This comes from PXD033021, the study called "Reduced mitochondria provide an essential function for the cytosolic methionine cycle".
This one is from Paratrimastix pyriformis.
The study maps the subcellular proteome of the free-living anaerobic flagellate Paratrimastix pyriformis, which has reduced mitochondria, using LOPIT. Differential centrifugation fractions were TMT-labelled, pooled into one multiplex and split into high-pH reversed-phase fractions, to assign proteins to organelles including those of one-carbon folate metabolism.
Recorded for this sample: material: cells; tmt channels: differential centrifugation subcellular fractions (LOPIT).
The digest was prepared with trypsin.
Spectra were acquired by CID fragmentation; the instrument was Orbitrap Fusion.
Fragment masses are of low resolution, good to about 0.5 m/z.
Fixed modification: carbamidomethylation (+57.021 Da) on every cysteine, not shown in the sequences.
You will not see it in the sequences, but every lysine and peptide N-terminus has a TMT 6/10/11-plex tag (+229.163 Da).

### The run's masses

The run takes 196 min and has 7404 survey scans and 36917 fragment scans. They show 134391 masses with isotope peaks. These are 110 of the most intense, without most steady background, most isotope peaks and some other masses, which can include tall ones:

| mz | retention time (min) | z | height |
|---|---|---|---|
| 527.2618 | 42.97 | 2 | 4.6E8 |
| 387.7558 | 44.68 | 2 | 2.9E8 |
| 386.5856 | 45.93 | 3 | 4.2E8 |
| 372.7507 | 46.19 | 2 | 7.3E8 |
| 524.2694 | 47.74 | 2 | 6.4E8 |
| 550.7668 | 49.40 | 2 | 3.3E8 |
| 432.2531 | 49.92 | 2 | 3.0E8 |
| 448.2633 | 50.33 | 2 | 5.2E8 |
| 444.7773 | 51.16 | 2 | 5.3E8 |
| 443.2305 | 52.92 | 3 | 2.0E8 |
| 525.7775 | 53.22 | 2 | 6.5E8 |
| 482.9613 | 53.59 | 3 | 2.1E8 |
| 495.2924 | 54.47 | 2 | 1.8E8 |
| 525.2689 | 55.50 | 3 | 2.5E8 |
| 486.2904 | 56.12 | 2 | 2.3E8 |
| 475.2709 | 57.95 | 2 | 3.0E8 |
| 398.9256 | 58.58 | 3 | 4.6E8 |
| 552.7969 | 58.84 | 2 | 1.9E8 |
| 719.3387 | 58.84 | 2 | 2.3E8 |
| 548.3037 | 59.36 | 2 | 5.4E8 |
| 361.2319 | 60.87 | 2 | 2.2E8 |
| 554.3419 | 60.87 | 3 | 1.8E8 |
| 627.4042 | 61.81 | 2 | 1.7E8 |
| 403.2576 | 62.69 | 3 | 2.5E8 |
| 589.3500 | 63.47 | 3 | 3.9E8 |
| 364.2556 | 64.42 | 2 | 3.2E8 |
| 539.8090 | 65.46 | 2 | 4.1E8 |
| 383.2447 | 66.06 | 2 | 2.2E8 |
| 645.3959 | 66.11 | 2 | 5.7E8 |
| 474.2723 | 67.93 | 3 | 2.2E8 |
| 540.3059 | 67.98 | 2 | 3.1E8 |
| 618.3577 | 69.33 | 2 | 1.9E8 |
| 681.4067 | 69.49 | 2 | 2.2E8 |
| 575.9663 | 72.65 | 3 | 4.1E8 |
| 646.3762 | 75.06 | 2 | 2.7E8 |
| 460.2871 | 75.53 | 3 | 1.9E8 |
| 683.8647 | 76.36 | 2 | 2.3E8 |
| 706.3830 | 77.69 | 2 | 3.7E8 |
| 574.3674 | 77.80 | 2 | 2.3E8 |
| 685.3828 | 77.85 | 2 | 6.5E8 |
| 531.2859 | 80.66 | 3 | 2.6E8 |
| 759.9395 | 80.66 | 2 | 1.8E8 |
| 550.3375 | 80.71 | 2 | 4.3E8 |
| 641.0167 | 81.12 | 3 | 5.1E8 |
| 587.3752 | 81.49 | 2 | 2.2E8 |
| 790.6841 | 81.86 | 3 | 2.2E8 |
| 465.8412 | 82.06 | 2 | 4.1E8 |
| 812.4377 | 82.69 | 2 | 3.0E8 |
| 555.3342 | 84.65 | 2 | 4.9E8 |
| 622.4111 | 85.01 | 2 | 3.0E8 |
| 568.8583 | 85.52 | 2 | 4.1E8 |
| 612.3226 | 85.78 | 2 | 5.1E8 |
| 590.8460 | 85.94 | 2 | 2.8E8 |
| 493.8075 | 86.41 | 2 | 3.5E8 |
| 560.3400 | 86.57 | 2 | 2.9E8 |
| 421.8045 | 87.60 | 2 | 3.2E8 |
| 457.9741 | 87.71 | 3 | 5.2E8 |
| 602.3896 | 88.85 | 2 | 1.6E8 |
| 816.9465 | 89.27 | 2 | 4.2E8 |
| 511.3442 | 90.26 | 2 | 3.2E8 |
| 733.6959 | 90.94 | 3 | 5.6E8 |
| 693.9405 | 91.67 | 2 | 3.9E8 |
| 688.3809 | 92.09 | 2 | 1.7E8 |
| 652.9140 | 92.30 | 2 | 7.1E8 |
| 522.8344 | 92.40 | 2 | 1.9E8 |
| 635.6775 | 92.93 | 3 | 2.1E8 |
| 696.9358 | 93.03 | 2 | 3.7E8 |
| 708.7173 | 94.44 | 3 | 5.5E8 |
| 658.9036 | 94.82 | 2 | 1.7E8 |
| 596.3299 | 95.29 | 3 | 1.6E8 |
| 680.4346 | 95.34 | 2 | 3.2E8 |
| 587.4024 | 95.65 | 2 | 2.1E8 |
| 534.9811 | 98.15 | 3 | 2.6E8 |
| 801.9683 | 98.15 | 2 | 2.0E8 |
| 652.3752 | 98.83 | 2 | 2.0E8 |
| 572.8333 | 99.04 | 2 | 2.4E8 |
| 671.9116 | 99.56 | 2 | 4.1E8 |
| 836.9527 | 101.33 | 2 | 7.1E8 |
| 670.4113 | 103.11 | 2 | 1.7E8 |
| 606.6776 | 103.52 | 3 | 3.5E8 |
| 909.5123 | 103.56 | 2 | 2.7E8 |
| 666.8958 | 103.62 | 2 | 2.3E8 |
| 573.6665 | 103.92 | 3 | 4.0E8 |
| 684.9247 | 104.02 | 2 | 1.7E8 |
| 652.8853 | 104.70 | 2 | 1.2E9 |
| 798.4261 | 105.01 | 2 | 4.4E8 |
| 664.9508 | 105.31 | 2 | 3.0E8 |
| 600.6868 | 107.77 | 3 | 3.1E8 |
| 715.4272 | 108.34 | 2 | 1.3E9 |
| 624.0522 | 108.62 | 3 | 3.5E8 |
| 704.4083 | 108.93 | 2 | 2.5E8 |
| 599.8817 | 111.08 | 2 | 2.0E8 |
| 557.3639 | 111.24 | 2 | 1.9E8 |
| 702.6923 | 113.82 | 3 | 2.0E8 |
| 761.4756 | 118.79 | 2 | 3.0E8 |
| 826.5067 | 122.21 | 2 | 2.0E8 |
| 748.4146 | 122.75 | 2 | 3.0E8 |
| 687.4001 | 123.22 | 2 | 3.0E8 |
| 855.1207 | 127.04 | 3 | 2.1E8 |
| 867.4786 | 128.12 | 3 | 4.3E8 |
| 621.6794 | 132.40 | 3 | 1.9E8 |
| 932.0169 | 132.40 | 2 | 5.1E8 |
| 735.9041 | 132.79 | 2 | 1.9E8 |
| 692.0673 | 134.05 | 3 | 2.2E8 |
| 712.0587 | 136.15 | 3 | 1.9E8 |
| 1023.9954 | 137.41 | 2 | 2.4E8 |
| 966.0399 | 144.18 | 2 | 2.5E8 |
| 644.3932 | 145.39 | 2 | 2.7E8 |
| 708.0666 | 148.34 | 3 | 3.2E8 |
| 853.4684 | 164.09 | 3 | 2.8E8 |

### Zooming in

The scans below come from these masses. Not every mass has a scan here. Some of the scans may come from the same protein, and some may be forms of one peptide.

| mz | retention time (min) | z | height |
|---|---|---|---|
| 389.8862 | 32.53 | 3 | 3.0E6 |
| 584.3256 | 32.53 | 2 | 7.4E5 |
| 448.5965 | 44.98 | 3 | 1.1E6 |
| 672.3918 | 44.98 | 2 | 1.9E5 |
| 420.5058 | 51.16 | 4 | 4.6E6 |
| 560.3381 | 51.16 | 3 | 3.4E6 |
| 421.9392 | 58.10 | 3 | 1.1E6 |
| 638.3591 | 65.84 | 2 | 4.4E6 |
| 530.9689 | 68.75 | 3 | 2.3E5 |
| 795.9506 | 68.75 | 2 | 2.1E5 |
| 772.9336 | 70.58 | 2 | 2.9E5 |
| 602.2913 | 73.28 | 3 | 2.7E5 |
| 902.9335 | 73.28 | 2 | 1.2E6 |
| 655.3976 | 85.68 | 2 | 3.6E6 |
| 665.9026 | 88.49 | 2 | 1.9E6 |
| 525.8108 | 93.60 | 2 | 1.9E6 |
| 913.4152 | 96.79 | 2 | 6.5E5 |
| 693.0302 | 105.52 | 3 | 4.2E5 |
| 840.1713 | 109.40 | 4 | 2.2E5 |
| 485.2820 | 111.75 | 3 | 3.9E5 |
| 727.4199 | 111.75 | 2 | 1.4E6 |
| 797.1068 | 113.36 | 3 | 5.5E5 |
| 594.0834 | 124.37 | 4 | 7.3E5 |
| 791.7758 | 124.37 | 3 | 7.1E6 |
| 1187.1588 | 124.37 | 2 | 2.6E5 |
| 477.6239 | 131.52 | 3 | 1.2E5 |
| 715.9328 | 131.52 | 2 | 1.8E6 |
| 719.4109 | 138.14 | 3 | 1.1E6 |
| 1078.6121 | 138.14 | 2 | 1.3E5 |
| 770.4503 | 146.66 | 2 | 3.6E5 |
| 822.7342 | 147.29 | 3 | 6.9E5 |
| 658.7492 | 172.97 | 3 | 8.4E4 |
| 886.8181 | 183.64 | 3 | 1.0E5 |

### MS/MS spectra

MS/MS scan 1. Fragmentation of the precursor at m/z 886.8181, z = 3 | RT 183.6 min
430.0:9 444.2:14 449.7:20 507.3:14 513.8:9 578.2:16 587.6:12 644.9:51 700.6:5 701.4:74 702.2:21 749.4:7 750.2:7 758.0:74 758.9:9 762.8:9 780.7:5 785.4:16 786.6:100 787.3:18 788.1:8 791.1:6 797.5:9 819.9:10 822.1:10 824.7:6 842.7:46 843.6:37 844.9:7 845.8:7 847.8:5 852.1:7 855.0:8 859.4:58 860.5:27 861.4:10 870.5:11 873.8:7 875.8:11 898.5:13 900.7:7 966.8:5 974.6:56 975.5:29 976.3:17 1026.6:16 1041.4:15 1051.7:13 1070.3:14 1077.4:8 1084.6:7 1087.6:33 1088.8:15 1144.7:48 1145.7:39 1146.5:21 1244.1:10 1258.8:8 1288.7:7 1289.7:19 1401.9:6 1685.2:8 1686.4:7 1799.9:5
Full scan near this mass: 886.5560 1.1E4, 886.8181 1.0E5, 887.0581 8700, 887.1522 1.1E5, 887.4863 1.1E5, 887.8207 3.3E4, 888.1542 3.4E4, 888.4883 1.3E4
Peptide candidates: {"LTPDEIQFDLIGIDPAIANAFR": "very high"}
From: DNA-directed RNA polymerases I and III subunit RPAC1 (PAPYR_4274, A0ABQ8UMP2)
Fragment assignments:
b12^2: 786.6
b10^2: 701.4
b11^2: 758.0
y8: 859.4
y9: 974.6
b9^2: 644.9
y11: 1144.7
b13^2: 842.7
y11+i: 1145.7
y10: 1087.6
y9+i: 975.5
y8+i: 860.5
b5: 785.4
y5: 578.2
b7: 1026.6
b17^2: 1041.4
y10+i: 1088.8
y4: 507.3
b2: 444.2
b6: 898.5
b8^2: 587.6
a6: 870.5
b7^2: 513.8
b13: 1685.2
b14^2: 900.7
b9: 1288.7
b10: 1401.9
b14: 1799.9

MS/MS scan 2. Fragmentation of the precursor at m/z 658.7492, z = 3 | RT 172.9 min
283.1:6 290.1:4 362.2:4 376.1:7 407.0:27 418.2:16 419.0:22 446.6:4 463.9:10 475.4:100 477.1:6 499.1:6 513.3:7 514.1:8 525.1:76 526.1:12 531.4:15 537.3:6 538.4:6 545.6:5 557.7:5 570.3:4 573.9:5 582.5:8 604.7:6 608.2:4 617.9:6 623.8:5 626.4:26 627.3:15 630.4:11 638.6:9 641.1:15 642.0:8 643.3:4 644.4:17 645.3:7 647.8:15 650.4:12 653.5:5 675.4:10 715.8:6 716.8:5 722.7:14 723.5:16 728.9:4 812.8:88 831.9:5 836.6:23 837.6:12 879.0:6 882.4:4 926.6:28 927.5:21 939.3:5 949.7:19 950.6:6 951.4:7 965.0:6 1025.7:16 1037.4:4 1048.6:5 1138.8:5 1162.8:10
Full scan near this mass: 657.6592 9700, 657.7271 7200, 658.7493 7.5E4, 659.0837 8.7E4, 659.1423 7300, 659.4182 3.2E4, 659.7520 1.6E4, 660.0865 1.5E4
Peptide candidates: {"LGLIPILVNPALLQDR": "very high"}
From: DNA-directed RNA polymerases I and III subunit RPAC1 (PAPYR_4274, A0ABQ8UMP2)
Fragment assignments:
b7^2: 475.4
b8^2: 525.1
y8: 926.6
y7^2: 407.0
b6: 836.6
b6^2: 419.0
y8+i: 927.5
b7: 949.7
y5: 644.4
y9: 1025.7
b5: 723.5
y3: 418.2
y4: 531.4
b12^2 or y13-18^2: 722.7
b6+i: 837.6
b10^2: 630.4
b9: 1162.8
y8^2: 463.9
y12^2: 675.4
y5+i: 645.3
b7+i: 950.6
y10: 1138.8
y2: 290.1

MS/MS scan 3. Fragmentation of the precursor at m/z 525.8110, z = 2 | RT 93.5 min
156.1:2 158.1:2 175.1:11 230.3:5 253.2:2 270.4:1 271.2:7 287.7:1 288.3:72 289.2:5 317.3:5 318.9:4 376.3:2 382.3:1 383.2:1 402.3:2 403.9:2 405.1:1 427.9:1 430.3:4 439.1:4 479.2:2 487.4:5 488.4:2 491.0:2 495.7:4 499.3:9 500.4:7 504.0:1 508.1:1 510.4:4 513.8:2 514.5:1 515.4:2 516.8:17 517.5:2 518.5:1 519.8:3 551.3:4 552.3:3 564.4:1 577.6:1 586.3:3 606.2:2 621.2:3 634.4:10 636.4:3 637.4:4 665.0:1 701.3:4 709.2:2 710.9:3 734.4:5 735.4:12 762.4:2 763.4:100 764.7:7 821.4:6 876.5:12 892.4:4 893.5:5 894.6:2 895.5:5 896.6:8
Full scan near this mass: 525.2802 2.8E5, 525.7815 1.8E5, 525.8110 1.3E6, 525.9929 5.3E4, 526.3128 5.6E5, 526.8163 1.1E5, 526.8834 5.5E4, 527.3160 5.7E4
Peptide candidates: {"SLGFELR": "high"}
From: Ribosomal RNA-processing protein 8 (PAPYR_6033, A0ABQ8UG42)
Fragment assignments:
b5: 763.4
y2: 288.3
parent-18^2: 516.8
a5: 735.4
b6: 876.5
y1: 175.1
b4: 634.4
y2-17: 271.2
b3: 487.4
y6: 734.4
b1: 317.3
b2: 430.3
y5: 621.2
y1-17: 158.1
b3+i: 488.4

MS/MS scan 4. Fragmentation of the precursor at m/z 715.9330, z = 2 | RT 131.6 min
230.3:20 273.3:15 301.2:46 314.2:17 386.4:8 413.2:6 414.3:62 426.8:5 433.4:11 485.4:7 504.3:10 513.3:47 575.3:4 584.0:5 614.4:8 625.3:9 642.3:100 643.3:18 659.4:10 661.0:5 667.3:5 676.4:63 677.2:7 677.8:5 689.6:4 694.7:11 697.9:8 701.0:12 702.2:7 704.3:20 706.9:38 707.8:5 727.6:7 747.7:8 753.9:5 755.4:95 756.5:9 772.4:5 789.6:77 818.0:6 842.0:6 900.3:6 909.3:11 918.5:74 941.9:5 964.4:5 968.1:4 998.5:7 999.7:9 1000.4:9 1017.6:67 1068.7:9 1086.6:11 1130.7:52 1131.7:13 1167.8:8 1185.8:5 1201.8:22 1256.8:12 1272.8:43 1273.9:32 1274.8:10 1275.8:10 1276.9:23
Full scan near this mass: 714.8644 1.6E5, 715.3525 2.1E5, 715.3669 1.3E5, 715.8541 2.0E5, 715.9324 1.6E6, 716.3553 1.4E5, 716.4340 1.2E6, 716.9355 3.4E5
Peptide candidates: {"ALVELPFSVAR": "very high"}
From: Ca2+:Cation Antiporter (PAPYR_612, A0ABQ8UZ17)
Fragment assignments:
b4: 642.3
b5: 755.4
y7: 789.6
y8: 918.5
y9: 1017.6
y6: 676.4
b2: 414.3
y10: 1130.7
b3: 513.3
b1: 301.2
parent-18^2: 706.9
b4+i: 643.3
a1: 273.3
y10+i: 1131.7
b10: 1256.8
b8: 1086.6
y6-17: 659.4
b7: 999.7
b5+i: 756.5
b8-18: 1068.7
a4: 614.4
a2: 386.4
b9-18: 1167.8
a5: 727.6
y6+i: 677.2
a3: 485.4
y7-17: 772.4
b9: 1185.8

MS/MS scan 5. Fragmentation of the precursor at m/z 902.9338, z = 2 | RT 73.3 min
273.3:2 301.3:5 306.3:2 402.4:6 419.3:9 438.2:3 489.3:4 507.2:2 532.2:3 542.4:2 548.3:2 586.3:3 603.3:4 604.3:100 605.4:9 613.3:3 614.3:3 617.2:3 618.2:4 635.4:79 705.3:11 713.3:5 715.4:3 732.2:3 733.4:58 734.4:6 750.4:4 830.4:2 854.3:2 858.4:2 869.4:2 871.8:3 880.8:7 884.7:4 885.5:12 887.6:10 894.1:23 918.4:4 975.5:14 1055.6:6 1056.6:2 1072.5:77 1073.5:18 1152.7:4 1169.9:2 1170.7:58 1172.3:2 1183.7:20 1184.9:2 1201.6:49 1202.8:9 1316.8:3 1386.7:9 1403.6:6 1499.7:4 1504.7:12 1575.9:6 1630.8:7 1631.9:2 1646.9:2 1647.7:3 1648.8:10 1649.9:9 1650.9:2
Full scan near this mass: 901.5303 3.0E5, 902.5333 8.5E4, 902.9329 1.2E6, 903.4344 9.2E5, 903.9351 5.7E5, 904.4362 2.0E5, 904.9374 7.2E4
Peptide candidates: {"ATSDEPGPADSEIMR": "very high"}
From: Epsin (PAPYR_635, A0ABQ8UU48)
Fragment assignments:
b4: 604.3
y5: 635.4
y10: 1072.5
b10: 1170.7
b5: 733.4
y11: 1201.6
parent-18^2: 894.1
y11-18: 1183.7
y10+i: 1073.5
y9: 975.5
y14: 1504.7
a5: 705.3
b7: 887.6
b12: 1386.7
y3: 419.3
b4+i: 605.4
y11+i: 1202.8
b14: 1630.8
y13: 1403.6
b5+i: 734.4
b1: 301.3
b3: 489.3
b13: 1499.7
y6: 750.4
y8: 918.4
b10-18: 1152.7
b4-18: 586.3
y12: 1316.8
b5-18: 715.4
a1: 273.3
y11-18+i: 1184.9
y4: 548.3
b14+i: 1631.9
b6: 830.4
y2: 306.3

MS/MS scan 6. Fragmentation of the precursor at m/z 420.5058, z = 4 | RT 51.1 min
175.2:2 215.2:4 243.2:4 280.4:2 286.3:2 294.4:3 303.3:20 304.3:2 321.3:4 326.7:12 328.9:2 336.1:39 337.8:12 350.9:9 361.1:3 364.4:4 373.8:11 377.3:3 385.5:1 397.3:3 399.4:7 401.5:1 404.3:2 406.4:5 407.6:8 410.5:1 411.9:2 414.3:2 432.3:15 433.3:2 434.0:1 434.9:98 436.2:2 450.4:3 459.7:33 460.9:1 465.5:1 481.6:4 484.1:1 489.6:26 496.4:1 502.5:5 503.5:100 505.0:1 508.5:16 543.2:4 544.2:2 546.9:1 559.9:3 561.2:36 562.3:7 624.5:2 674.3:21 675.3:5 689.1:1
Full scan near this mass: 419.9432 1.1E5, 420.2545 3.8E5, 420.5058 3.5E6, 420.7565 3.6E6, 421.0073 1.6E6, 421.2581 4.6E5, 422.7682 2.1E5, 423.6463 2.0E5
Peptide candidates: {"KLPAHLEEQR": "very high"}
From: DNA-directed RNA polymerases I and III subunit RPAC1 (PAPYR_4274, A0ABQ8UMP2)
Fragment assignments:
b5^2: 503.5
b4^2: 434.9
b5^3: 336.1
y4: 561.2
b8^3: 459.7
y5: 674.3
y2: 303.3
y3: 432.3
y5^2: 337.8
b6^3: 373.8
b2^2: 350.9
b3^2: 399.4
y4+i: 562.3
y6^2: 406.4
y5+i: 675.3
y4-18: 543.2
b6^2: 559.9
b1^2: 294.4
y3+i: 433.3
y4-18+i: 544.2

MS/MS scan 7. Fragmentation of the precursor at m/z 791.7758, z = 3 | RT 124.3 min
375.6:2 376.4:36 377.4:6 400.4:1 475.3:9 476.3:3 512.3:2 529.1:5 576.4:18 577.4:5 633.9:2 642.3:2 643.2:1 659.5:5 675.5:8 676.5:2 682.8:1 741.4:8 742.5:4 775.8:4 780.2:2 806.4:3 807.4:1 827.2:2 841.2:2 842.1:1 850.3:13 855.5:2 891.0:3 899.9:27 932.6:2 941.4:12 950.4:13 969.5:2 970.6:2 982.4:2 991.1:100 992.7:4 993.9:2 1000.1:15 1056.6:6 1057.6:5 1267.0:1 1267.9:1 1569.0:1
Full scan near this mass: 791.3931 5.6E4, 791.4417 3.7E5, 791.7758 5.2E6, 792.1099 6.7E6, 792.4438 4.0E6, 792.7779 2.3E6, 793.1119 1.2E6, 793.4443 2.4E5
Peptide candidates: {"AVELVNNSPIDGEMVTVK": "very high"}
From: Epsin (PAPYR_635, A0ABQ8UU48)
Fragment assignments:
y1: 376.4
b15^2: 899.9
y3: 576.4
b14^2: 850.3
b16^2: 950.4
b16-18^2 or b16-17^2: 941.4
y2: 475.3
b5: 741.4
y4: 675.5
b8: 1056.6
y1+i: 377.4
y10^2: 659.5
b8+i: 1057.6
b5+i: 742.5
y7: 992.7
y5: 806.4
y2+i: 476.3
b3-17: 512.3
b7: 969.5
y4+i: 676.5
b7+i: 970.6
b6: 855.5
y5+i: 807.4

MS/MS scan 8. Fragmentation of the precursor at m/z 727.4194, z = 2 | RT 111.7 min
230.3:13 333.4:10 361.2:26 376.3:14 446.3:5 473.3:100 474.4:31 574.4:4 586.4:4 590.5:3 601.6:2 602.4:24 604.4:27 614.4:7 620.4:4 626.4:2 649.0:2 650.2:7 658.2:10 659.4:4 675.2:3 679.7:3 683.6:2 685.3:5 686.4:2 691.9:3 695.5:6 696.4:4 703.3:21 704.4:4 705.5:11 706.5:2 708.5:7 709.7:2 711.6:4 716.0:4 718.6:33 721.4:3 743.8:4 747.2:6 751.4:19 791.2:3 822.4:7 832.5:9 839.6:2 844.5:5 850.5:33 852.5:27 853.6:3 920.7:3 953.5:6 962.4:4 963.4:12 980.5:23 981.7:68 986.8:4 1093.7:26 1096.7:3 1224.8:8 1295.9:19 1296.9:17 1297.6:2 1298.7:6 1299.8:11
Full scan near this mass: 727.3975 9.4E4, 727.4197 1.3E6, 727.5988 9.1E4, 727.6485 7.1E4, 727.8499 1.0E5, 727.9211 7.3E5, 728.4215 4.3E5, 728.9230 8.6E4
Peptide candidates: {"MIQTFMPK": "very high"}
From: TLC domain-containing protein (PAPYR_2632, A0ABQ8UPS5)
Fragment assignments:
y2: 473.3
b6: 981.7
b5: 850.5
parent-18^2: 718.6
y3: 604.4
y5: 852.5
y7: 1093.7
b1: 361.2
b3: 602.4
y6: 980.5
b4: 703.3
y4: 751.4
y1: 376.3
a1: 333.4
b5-18: 832.5
a5: 822.4
a6: 953.5
a2: 446.3
a3: 574.4
y3-18: 586.4
b4+i: 704.4
y5+i: 853.6

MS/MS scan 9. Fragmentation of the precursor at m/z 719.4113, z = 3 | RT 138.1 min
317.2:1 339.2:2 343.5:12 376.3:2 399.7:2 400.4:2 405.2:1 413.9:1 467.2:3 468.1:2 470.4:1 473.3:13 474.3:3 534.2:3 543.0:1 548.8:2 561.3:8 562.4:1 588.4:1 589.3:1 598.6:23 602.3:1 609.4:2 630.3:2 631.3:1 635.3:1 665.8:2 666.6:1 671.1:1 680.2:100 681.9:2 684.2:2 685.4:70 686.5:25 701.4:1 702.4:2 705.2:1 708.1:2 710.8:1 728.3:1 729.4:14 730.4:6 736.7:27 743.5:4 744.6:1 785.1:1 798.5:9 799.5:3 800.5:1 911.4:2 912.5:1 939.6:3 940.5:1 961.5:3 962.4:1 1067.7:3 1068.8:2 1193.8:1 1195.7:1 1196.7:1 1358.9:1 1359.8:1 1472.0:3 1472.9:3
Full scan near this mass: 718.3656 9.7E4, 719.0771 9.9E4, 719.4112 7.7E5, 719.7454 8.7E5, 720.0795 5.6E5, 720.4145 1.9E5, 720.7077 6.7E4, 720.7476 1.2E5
Peptide candidates: {"SPFPAPLQQYLPDPK": "very high"}
From: Pollen coat oleosin-glycine rich protein (PAPYR_2885, A0ABQ8USG3)
Fragment assignments:
b10^2: 680.2
y4: 685.4
b11^2: 736.7
y4+i: 686.5
b9^2: 598.6
b5: 729.4
y2: 473.3
y4^2: 343.5
y5: 798.5
b3: 561.3
b5+i: 730.4
b7: 939.6
y5+i: 799.5
y2+i: 474.3
b8: 1067.7
b11: 1472.0
b8^2: 534.2
y6: 961.5
b8+i: 1068.8
y5^2: 399.7
y8^2: 609.4
b7+i: 940.5
y6+i: 962.4
b3+i: 562.4
b9: 1195.7

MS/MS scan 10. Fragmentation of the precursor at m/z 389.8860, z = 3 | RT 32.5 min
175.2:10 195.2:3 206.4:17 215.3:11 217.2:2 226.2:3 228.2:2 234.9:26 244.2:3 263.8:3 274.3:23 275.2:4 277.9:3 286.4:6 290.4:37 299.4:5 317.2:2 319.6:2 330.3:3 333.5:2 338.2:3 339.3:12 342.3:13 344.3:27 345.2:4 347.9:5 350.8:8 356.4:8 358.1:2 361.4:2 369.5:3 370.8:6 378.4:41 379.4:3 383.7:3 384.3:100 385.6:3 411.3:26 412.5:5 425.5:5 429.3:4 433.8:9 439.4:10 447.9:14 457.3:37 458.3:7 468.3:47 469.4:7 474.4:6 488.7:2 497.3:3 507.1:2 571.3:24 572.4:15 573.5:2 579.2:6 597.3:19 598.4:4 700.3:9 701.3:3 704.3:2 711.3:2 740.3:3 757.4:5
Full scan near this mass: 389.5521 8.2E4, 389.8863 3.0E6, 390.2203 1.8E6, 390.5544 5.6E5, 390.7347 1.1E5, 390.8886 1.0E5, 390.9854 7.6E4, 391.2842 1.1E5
Peptide candidates: {"NINEGHVR": "very high"}
From: Epsin (PAPYR_635, A0ABQ8UU48)
Fragment assignments:
parent-18^3: 384.3
y4: 468.3
b2: 457.3
y5-18^2: 290.4
b1: 344.3
y4^2: 234.9
y3: 411.3
b3: 571.3
y2: 274.3
y5: 597.3
y3^2: 206.4
b6^2: 447.9
y1: 175.2
y6^2: 356.4
b4^2: 350.8
b2+i: 458.3
y4+i: 469.4
y3+i: 412.5
y5^2: 299.4
b5: 757.4
y5+i: 598.4
a2: 429.3

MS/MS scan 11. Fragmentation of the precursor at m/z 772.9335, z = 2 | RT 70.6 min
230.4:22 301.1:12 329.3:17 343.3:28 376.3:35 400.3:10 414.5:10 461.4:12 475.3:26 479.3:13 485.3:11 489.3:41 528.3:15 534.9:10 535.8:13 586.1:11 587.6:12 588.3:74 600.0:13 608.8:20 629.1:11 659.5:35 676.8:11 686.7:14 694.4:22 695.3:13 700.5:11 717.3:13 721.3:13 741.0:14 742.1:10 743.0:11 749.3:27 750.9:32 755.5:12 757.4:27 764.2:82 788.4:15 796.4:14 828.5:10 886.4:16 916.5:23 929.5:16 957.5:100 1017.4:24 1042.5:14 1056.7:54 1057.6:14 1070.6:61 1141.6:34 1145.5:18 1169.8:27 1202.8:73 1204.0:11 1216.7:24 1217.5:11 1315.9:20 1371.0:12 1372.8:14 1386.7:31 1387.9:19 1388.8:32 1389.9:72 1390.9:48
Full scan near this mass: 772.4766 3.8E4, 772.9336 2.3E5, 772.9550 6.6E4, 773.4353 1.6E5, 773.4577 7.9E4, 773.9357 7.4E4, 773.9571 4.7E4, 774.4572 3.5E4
Peptide candidates: {"LGQTQAELAQTR": "very high"}
From: E3 ubiquitin-protein ligase HECTD1 (PAPYR_6347, A0ABQ8UI26)
Fragment assignments:
b7: 957.5
parent-18^2: 764.2
y5: 588.3
y11: 1202.8
b8: 1070.6
b9: 1141.6
b1: 343.3
b5: 757.4
y4: 475.3
y9: 1017.4
y8: 916.5
y10: 1145.5
a7: 929.5
y7: 788.4
b3: 528.3
y6: 717.3
b2: 400.3
b6: 828.5

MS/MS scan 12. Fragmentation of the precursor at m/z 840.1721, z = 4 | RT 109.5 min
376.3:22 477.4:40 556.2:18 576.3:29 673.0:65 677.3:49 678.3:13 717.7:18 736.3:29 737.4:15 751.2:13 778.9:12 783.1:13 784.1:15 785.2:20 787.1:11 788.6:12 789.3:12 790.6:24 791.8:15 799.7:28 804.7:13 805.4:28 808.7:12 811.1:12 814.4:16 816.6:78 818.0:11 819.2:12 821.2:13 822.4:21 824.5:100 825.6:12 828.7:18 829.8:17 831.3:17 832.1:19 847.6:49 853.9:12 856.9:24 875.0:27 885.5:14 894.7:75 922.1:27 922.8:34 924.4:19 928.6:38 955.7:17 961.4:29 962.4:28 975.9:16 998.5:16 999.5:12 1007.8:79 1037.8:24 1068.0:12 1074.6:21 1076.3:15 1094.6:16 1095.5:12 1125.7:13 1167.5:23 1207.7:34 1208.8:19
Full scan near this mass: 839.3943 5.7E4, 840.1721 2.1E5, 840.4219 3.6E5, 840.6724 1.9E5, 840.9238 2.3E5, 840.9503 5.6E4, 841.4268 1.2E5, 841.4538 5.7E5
Peptide candidates: not identified

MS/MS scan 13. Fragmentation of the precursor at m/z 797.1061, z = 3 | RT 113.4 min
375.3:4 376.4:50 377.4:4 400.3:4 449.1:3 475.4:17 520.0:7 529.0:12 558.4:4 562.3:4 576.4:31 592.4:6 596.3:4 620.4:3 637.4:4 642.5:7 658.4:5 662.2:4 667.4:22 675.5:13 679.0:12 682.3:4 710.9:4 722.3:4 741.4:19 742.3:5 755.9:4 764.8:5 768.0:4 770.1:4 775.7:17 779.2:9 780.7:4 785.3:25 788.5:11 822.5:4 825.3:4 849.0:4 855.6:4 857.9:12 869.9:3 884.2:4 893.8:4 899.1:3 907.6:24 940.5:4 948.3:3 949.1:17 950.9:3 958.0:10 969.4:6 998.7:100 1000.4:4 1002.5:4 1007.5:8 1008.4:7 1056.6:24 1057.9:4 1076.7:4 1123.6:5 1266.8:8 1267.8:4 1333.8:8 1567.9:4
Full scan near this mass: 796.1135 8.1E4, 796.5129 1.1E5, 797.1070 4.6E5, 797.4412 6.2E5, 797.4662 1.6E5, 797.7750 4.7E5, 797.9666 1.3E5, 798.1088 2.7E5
Against scan 7, this peptide measures about 15.99 Da heavier. The peaks in common include that scan's b5, b6, b7, b8, y1, y2, y3 and y4. Shifted by that mass, divided by the ion's charge: scan 7's b14^2 to 857.9, b15^2 to 907.6, b16^2 to 958.0, y5 to 822.5, y10^2 to 667.4.
Peptide candidates: {"AVELVNNSPIDGEM[Oxidation]VTVK": "very high"}
From: Epsin (PAPYR_635, A0ABQ8UU48)
Fragment assignments:
b17-18^2: 998.7
y1: 376.4
y3: 576.4
b15^2: 907.6
b8: 1056.6
y10^2: 667.4
b5: 741.4
b13-18^2: 775.7
b16-18^2: 949.1
y2: 475.4
y4: 675.5
b14^2: 857.9
b16^2: 958.0
b17^2: 1007.5
y10: 1333.8
b10: 1266.8
b4: 642.5
b7: 969.4
y8: 1123.6
b5+i: 742.3
y1+i: 377.4
b6: 855.6
b2: 400.3
y13^2: 825.3
b14-18^2: 849.0
y5: 822.5
y12^2: 768.0
b13: 1567.9
y3-18: 558.4
y8^2: 562.3
b10+i: 1267.8

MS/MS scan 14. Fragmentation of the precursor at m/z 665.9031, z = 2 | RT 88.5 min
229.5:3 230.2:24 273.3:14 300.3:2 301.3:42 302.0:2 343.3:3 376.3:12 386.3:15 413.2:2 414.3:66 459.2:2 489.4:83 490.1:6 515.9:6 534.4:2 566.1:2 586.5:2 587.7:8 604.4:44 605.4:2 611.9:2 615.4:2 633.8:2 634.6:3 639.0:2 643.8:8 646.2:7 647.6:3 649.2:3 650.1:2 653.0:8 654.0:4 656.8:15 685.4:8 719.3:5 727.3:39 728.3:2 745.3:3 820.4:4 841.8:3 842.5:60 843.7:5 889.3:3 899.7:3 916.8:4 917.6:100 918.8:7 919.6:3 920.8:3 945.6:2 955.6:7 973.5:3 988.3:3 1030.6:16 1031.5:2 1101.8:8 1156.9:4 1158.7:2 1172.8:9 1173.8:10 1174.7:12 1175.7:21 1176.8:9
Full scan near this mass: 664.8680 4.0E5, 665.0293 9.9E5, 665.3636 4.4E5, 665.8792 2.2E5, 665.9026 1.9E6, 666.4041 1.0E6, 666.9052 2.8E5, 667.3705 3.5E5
Peptide candidates: {"ALPTDDLK": "very high"}
From: High affinity cAMP-specific 3 (PAPYR_314, A0ABQ8UVD9)
Fragment assignments:
y6: 917.6
y2: 489.4
b2: 414.3
b6: 842.5
y3: 604.4
b1: 301.3
b5: 727.3
y7: 1030.6
parent-18^2: 656.8
a2: 386.3
a1: 273.3
y1: 376.3
b7: 955.6
y7^2: 515.9
b6+i: 843.7
y7+i: 1031.5
y6^2: 459.2
b5+i: 728.3
y3+i: 605.4

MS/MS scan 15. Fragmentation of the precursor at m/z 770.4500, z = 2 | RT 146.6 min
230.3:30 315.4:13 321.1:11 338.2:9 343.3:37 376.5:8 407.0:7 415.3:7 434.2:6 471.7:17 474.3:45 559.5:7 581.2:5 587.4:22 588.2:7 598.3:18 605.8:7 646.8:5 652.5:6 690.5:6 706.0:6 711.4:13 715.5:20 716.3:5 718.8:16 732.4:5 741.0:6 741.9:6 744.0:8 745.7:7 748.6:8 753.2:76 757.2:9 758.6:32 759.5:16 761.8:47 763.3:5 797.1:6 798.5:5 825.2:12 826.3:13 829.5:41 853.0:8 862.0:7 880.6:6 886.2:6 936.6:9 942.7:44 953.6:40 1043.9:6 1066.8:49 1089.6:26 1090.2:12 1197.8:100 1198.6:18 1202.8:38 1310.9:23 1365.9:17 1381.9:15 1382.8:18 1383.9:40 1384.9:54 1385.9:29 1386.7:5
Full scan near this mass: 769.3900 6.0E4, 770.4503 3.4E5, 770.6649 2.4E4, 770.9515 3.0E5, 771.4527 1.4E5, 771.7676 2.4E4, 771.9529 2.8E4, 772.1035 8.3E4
Peptide candidates: {"IMLQNLFLYR": "very high"}
From: High affinity cAMP-specific 3 (PAPYR_314, A0ABQ8UVD9)
Fragment assignments:
y9: 1197.8
y8: 1066.8
parent-18^2: 761.8
b2: 474.3
b6: 942.7
b5: 829.5
y7: 953.6
b8: 1202.8
b1: 343.3
b7: 1089.6
b3: 587.4
b4: 715.5
y9+i: 1198.6
y4: 598.3
b9: 1365.9
y5: 711.4
a1: 315.4
y6: 825.2
y2-17: 321.1
y2: 338.2
y7-17: 936.6
b3+i: 588.2
a3: 559.5
y3-17: 434.2
y4-17: 581.2

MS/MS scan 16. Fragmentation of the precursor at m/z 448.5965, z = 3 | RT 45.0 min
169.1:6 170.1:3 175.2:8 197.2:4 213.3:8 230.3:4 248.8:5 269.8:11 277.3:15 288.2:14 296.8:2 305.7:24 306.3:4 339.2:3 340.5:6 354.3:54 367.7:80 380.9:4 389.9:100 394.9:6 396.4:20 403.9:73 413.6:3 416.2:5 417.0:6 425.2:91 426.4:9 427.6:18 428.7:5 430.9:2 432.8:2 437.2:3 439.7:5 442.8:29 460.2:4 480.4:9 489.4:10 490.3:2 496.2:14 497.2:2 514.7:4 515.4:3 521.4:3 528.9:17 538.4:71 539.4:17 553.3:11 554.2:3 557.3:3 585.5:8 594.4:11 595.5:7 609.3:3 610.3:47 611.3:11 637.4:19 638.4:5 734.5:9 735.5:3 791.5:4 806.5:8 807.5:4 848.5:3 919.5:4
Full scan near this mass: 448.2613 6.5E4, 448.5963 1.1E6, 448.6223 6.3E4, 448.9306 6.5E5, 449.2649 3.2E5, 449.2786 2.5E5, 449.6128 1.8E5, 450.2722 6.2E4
Peptide candidates: {"HEGGPVLHLR": "very high"}
From: Uncharacterized protein (PAPYR_3560, A0ABQ8UQ65)
Fragment assignments:
y3: 425.2
y6^2: 367.7
b6^2: 403.9
y4: 538.4
b5^2: 354.3
b4: 610.3
parent-18^3: 442.8
b4^2: 305.7
y7^2: 396.4
y5: 637.4
b8^2: 528.9
y4+i: 539.4
b3^2: 277.3
y2: 288.2
b2: 496.2
b4+i: 611.3
y4^2: 269.8
b3: 553.3
y9^2: 489.4
y9-18^2: 480.4
y3+i: 426.4
y6: 734.5
y1: 175.2
b9^2: 585.5
y3^2 or y5^3: 213.3
b6: 806.5
y5+i: 638.4
b7^2: 460.2
b7: 919.5
y7: 791.5
b6+i: 807.5
b3+i: 554.2
a1: 339.2
y6+i: 735.5
y8: 848.5
b2+i: 497.2

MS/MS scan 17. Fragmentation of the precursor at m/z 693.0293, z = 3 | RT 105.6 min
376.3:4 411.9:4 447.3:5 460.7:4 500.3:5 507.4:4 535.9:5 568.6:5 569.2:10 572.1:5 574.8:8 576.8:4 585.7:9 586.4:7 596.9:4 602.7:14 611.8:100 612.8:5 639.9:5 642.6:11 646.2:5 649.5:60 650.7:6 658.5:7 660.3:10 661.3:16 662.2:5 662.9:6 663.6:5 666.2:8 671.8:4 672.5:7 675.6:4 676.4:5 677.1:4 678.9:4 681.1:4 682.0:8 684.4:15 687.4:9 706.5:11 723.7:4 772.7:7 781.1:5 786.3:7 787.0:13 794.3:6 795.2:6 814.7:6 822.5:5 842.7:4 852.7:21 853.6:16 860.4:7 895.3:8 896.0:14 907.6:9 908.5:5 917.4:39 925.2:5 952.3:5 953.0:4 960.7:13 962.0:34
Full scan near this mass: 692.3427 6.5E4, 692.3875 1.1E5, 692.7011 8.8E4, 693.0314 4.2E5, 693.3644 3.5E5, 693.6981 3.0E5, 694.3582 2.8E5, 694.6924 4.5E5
Peptide candidates: {"MRPPQAMELQCFAIR": "low"}
From: DNA-directed RNA polymerases I and III subunit RPAC1 (PAPYR_4274, A0ABQ8UMP2), if the peptide is right
Fragment assignments:
b9^2: 642.6
b10^2: 706.5
b8^2: 585.7
parent-18^3: 687.4
y7: 907.6
b13^2: 895.3
y5: 666.2
y6: 794.3
y7+i: 908.5

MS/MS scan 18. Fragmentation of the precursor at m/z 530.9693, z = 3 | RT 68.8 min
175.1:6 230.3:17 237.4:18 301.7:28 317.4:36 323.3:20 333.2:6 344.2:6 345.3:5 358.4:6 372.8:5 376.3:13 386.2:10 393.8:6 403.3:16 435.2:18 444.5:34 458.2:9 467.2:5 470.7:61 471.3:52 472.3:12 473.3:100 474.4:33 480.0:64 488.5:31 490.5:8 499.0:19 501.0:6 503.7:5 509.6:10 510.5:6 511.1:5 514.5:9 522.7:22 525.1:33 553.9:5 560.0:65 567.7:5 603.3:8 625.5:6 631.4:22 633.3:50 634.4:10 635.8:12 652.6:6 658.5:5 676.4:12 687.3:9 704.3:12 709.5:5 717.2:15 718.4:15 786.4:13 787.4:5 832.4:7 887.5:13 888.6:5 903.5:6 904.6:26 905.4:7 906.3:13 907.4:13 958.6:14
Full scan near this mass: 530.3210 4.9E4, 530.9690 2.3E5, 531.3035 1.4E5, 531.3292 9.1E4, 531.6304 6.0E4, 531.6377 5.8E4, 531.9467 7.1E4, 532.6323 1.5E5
Peptide candidates: {"VTEQVTACPK": "very high"}
From: E3 ubiquitin-protein ligase HECTD1 (PAPYR_6347, A0ABQ8UI26)
Fragment assignments:
y2: 473.3
b8^2: 560.0
b7^2: 480.0
b7-18^2: 470.7
y3: 633.3
y3^2: 317.4
b6^2: 444.5
y2+i: 474.4
parent-18^3: 525.1
y6: 904.6
y2^2: 237.4
y5^2: 403.3
b7: 958.6
b6: 887.5
b5: 786.4
y1: 376.3
y3+i: 634.4
b4 or y4-17: 687.3
b5^2: 393.8
y1-18: 358.4
b6+i: 888.6

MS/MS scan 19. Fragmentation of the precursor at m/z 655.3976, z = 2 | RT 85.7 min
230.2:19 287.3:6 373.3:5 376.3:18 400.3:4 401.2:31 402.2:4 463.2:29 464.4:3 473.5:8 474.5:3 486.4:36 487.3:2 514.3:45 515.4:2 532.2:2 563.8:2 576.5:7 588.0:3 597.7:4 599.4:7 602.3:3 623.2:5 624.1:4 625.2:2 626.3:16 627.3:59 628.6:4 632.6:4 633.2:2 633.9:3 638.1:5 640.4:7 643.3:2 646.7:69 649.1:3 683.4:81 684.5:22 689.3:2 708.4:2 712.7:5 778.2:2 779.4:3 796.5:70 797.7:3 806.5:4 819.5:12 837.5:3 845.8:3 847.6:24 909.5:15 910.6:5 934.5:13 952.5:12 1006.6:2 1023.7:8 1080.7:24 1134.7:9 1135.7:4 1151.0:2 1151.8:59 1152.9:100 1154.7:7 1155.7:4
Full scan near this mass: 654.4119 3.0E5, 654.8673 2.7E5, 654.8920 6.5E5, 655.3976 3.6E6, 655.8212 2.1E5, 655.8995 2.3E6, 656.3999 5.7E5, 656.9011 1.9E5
Peptide candidates: {"GNILGYSK": "very high"}
From: Membrane carrier 1 (PAPYR_10343, B0F463)
Fragment assignments:
y4: 683.4
y5: 796.5
parent-18^2: 646.7
b4: 627.3
b3: 514.3
a3: 486.4
b2: 401.2
y2: 463.2
b6: 847.6
y4+i: 684.5
y1: 376.3
y3: 626.3
y6: 909.5
b7: 934.5
a6: 819.5
y7: 1023.7
a4: 599.4
b1: 287.3
y6+i: 910.6
a2: 373.3
b2+i: 402.2
y5-17: 779.4
y7-17: 1006.6
b3+i: 515.4

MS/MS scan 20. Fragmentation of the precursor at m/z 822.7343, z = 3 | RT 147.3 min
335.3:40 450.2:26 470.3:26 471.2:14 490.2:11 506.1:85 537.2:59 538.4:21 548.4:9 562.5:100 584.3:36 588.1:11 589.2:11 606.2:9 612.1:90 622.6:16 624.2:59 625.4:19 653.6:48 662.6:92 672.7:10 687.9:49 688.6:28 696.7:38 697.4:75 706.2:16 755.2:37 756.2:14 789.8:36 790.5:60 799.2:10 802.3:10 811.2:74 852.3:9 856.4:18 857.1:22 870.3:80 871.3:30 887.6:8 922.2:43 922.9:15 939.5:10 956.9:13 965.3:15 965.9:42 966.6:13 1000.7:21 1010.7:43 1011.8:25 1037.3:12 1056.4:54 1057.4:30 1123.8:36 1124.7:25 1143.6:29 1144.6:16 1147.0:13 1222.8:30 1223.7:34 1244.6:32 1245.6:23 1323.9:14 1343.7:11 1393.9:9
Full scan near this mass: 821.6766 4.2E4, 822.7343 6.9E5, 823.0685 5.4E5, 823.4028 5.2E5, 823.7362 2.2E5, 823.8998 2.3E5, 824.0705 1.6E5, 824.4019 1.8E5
Peptide candidates: {"IQLPEEAIVTSWDMSSDCR": "very high"}
From: Pollen coat oleosin-glycine rich protein (PAPYR_2885, A0ABQ8USG3)
Fragment assignments:
b10^2: 662.6
b9^2: 612.1
y7: 870.3
y4: 537.2
y5: 624.2
y8: 1056.4
b10-18^2: 653.6
b14^2: 922.2
b7: 1010.7
b15^2: 965.9
y2: 335.3
y6: 755.2
b8: 1123.8
b3: 584.3
y10: 1244.6
y8+i: 1057.4
b9: 1222.8
y7+i: 871.3
y9: 1143.6
y3: 450.2
b8+i: 1124.7
b7+i: 1011.8
y10+i: 1245.6
y4+i: 538.4
y5+i: 625.4
b13^2: 856.4
y10^2: 622.6
y9+i: 1144.6
b11^2: 706.2
b10: 1323.9
y6+i: 756.2
b18^2: 1147.0
y11: 1343.7
y11^2: 672.7
b12^2: 799.2
b6: 939.5
y7-18: 852.3
y5-18: 606.2

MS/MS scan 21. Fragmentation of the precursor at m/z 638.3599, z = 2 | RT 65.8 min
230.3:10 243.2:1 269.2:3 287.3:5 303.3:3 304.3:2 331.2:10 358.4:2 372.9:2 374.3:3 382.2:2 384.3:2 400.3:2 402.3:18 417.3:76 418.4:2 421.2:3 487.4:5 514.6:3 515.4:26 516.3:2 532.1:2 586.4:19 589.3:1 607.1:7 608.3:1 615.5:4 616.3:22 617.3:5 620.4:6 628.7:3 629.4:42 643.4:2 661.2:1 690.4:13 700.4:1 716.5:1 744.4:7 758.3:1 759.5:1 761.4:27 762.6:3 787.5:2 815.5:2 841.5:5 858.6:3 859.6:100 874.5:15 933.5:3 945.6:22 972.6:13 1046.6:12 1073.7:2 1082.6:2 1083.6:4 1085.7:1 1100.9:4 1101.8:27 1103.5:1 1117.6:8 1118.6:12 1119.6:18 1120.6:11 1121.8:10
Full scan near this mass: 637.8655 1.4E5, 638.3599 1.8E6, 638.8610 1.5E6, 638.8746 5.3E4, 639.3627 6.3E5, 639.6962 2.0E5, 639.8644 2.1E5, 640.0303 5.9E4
Peptide candidates: {"TAIAGTDIER": "very high"}
From: Epsin (PAPYR_635, A0ABQ8UU48)
Fragment assignments:
b7: 859.6
y3: 417.3
parent-18^2: 629.4
y7: 761.4
b9: 1101.8
b3: 515.4
y5-17: 616.3
y9: 945.6
b4: 586.4
b2: 402.3
y8: 874.5
y6: 690.4
b8: 972.6
b1: 331.2
b6: 744.4
y2-17: 287.3
y5-17+i: 617.3
b7-18: 841.5
a3: 487.4
b9-18: 1083.6
a2: 374.3
a1: 303.3
y3-17: 400.3
b5: 643.4
y3+i: 418.4
b3+i: 516.3
b2-18: 384.3

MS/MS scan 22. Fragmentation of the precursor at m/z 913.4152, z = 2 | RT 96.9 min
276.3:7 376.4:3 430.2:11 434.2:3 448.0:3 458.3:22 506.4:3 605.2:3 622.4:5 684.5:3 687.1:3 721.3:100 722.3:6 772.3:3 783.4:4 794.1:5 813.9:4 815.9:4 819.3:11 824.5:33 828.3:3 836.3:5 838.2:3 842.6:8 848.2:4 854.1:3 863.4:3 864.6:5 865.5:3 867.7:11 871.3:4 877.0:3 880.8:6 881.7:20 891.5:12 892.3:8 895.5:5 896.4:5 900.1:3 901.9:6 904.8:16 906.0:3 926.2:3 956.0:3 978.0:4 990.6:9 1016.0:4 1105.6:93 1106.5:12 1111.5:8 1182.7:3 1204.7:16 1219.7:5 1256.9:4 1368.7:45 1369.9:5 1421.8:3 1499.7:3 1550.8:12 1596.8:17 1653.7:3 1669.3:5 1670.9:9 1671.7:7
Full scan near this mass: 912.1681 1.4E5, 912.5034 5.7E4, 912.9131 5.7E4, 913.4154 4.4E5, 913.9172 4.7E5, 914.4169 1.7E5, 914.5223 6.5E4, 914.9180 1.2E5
Peptide candidates: {"PMPCGFADVGCETR": "very high"}
From: E3 ubiquitin-protein ligase HECTD1 (PAPYR_6347, A0ABQ8UI26)
Fragment assignments:
y6: 721.3
b8: 1105.6
y12: 1368.7
b2: 458.3
parent-18^2: 904.8
b9: 1204.7
b12: 1550.8
b8+i: 1106.5
a6: 891.5
a2: 430.2
y7-17: 819.3
b7: 990.6
y10: 1111.5
y2: 276.3
y6+i: 722.3
y12+i: 1369.9
y5: 622.4
b11: 1421.8
y5-17: 605.2
y13: 1499.7
b5: 772.3

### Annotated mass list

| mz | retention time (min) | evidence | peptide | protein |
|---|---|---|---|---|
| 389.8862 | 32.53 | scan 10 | NINEGHVR | Epsin (A0ABQ8UU48) |
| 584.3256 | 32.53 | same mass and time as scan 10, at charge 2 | NINEGHVR | Epsin (A0ABQ8UU48) |
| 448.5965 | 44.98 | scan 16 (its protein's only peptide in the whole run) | HEGGPVLHLR | Uncharacterized protein (A0ABQ8UQ65) (rests on one peptide) |
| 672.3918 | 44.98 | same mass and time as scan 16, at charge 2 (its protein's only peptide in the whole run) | HEGGPVLHLR | Uncharacterized protein (A0ABQ8UQ65) (rests on one peptide) |
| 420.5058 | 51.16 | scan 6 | KLPAHLEEQR | DNA-directed RNA polymerases I and III subunit RPAC1 (A0ABQ8UMP2) |
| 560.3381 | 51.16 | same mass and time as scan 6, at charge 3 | KLPAHLEEQR | DNA-directed RNA polymerases I and III subunit RPAC1 (A0ABQ8UMP2) |
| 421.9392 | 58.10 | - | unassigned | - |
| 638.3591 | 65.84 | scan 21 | TAIAGTDIER | Epsin (A0ABQ8UU48) |
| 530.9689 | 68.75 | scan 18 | VTEQVTACPK | E3 ubiquitin-protein ligase HECTD1 (A0ABQ8UI26) |
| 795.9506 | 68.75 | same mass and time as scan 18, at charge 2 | VTEQVTACPK | E3 ubiquitin-protein ligase HECTD1 (A0ABQ8UI26) |
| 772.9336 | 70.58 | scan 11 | LGQTQAELAQTR | E3 ubiquitin-protein ligase HECTD1 (A0ABQ8UI26) |
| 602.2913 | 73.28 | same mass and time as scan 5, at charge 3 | ATSDEPGPADSEIMR | Epsin (A0ABQ8UU48) |
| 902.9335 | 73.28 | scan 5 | ATSDEPGPADSEIMR | Epsin (A0ABQ8UU48) |
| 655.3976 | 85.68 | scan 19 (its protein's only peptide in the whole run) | GNILGYSK | Membrane carrier 1 (B0F463) (rests on one peptide) |
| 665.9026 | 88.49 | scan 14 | ALPTDDLK | High affinity cAMP-specific 3 (A0ABQ8UVD9) |
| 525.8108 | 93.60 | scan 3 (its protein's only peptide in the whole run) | SLGFELR | Ribosomal RNA-processing protein 8 (A0ABQ8UG42) (rests on one peptide) |
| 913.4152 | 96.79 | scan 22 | PMPCGFADVGCETR | E3 ubiquitin-protein ligase HECTD1 (A0ABQ8UI26) |
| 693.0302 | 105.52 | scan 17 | MRPPQAMELQCFAIR (uncertain) | DNA-directed RNA polymerases I and III subunit RPAC1 (A0ABQ8UMP2), if the peptide is right |
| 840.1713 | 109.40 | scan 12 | unassigned | - |
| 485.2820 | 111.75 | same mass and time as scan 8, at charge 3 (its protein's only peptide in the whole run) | MIQTFMPK | TLC domain-containing protein (A0ABQ8UPS5) (rests on one peptide) |
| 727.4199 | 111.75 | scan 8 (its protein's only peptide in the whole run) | MIQTFMPK | TLC domain-containing protein (A0ABQ8UPS5) (rests on one peptide) |
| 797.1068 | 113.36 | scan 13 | AVELVNNSPIDGEM[Oxidation]VTVK | Epsin (A0ABQ8UU48) |
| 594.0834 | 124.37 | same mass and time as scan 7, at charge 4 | AVELVNNSPIDGEMVTVK | Epsin (A0ABQ8UU48) |
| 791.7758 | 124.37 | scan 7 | AVELVNNSPIDGEMVTVK | Epsin (A0ABQ8UU48) |
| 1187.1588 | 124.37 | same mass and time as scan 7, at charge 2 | AVELVNNSPIDGEMVTVK | Epsin (A0ABQ8UU48) |
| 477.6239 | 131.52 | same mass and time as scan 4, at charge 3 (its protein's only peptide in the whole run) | ALVELPFSVAR | Ca2+:Cation Antiporter (A0ABQ8UZ17) (rests on one peptide) |
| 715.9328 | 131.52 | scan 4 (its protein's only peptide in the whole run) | ALVELPFSVAR | Ca2+:Cation Antiporter (A0ABQ8UZ17) (rests on one peptide) |
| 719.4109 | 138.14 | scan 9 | SPFPAPLQQYLPDPK | Pollen coat oleosin-glycine rich protein (A0ABQ8USG3) |
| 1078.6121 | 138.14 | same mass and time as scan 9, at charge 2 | SPFPAPLQQYLPDPK | Pollen coat oleosin-glycine rich protein (A0ABQ8USG3) |
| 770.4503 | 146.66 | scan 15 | IMLQNLFLYR | High affinity cAMP-specific 3 (A0ABQ8UVD9) |
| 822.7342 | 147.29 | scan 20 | IQLPEEAIVTSWDMSSDCR | Pollen coat oleosin-glycine rich protein (A0ABQ8USG3) |
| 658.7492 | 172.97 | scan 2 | LGLIPILVNPALLQDR | DNA-directed RNA polymerases I and III subunit RPAC1 (A0ABQ8UMP2) |
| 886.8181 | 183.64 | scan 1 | LTPDEIQFDLIGIDPAIANAFR | DNA-directed RNA polymerases I and III subunit RPAC1 (A0ABQ8UMP2) |

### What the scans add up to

- Scans 1, 2 and 6: 3 peptides of DNA-directed RNA polymerases I and III subunit RPAC1 (PAPYR_4274, A0ABQ8UMP2). These scans cover residues 4-13, 60-81 and 114-129 of its 352 residues. Scan 17 may belong here too.
- Scans 5, 7, 10, 13 and 21: 4 peptides of Epsin (PAPYR_635, A0ABQ8UU48). These scans cover residues 107-116, 121-135, 618-625 and 665-682 of its 1087 residues.
- Scans 9 and 20: 2 peptides of Pollen coat oleosin-glycine rich protein (PAPYR_2885, A0ABQ8USG3). These scans cover residues 272-286 and 546-564 of its 2351 residues.
- Scans 11, 18 and 22: 3 peptides of E3 ubiquitin-protein ligase HECTD1 (PAPYR_6347, A0ABQ8UI26). These scans cover residues 75-84, 152-165 and 222-233 of its 574 residues.
- Scans 14 and 15: 2 peptides of High affinity cAMP-specific 3 (PAPYR_314, A0ABQ8UVD9). These scans cover residues 147-154 and 871-880 of its 1005 residues.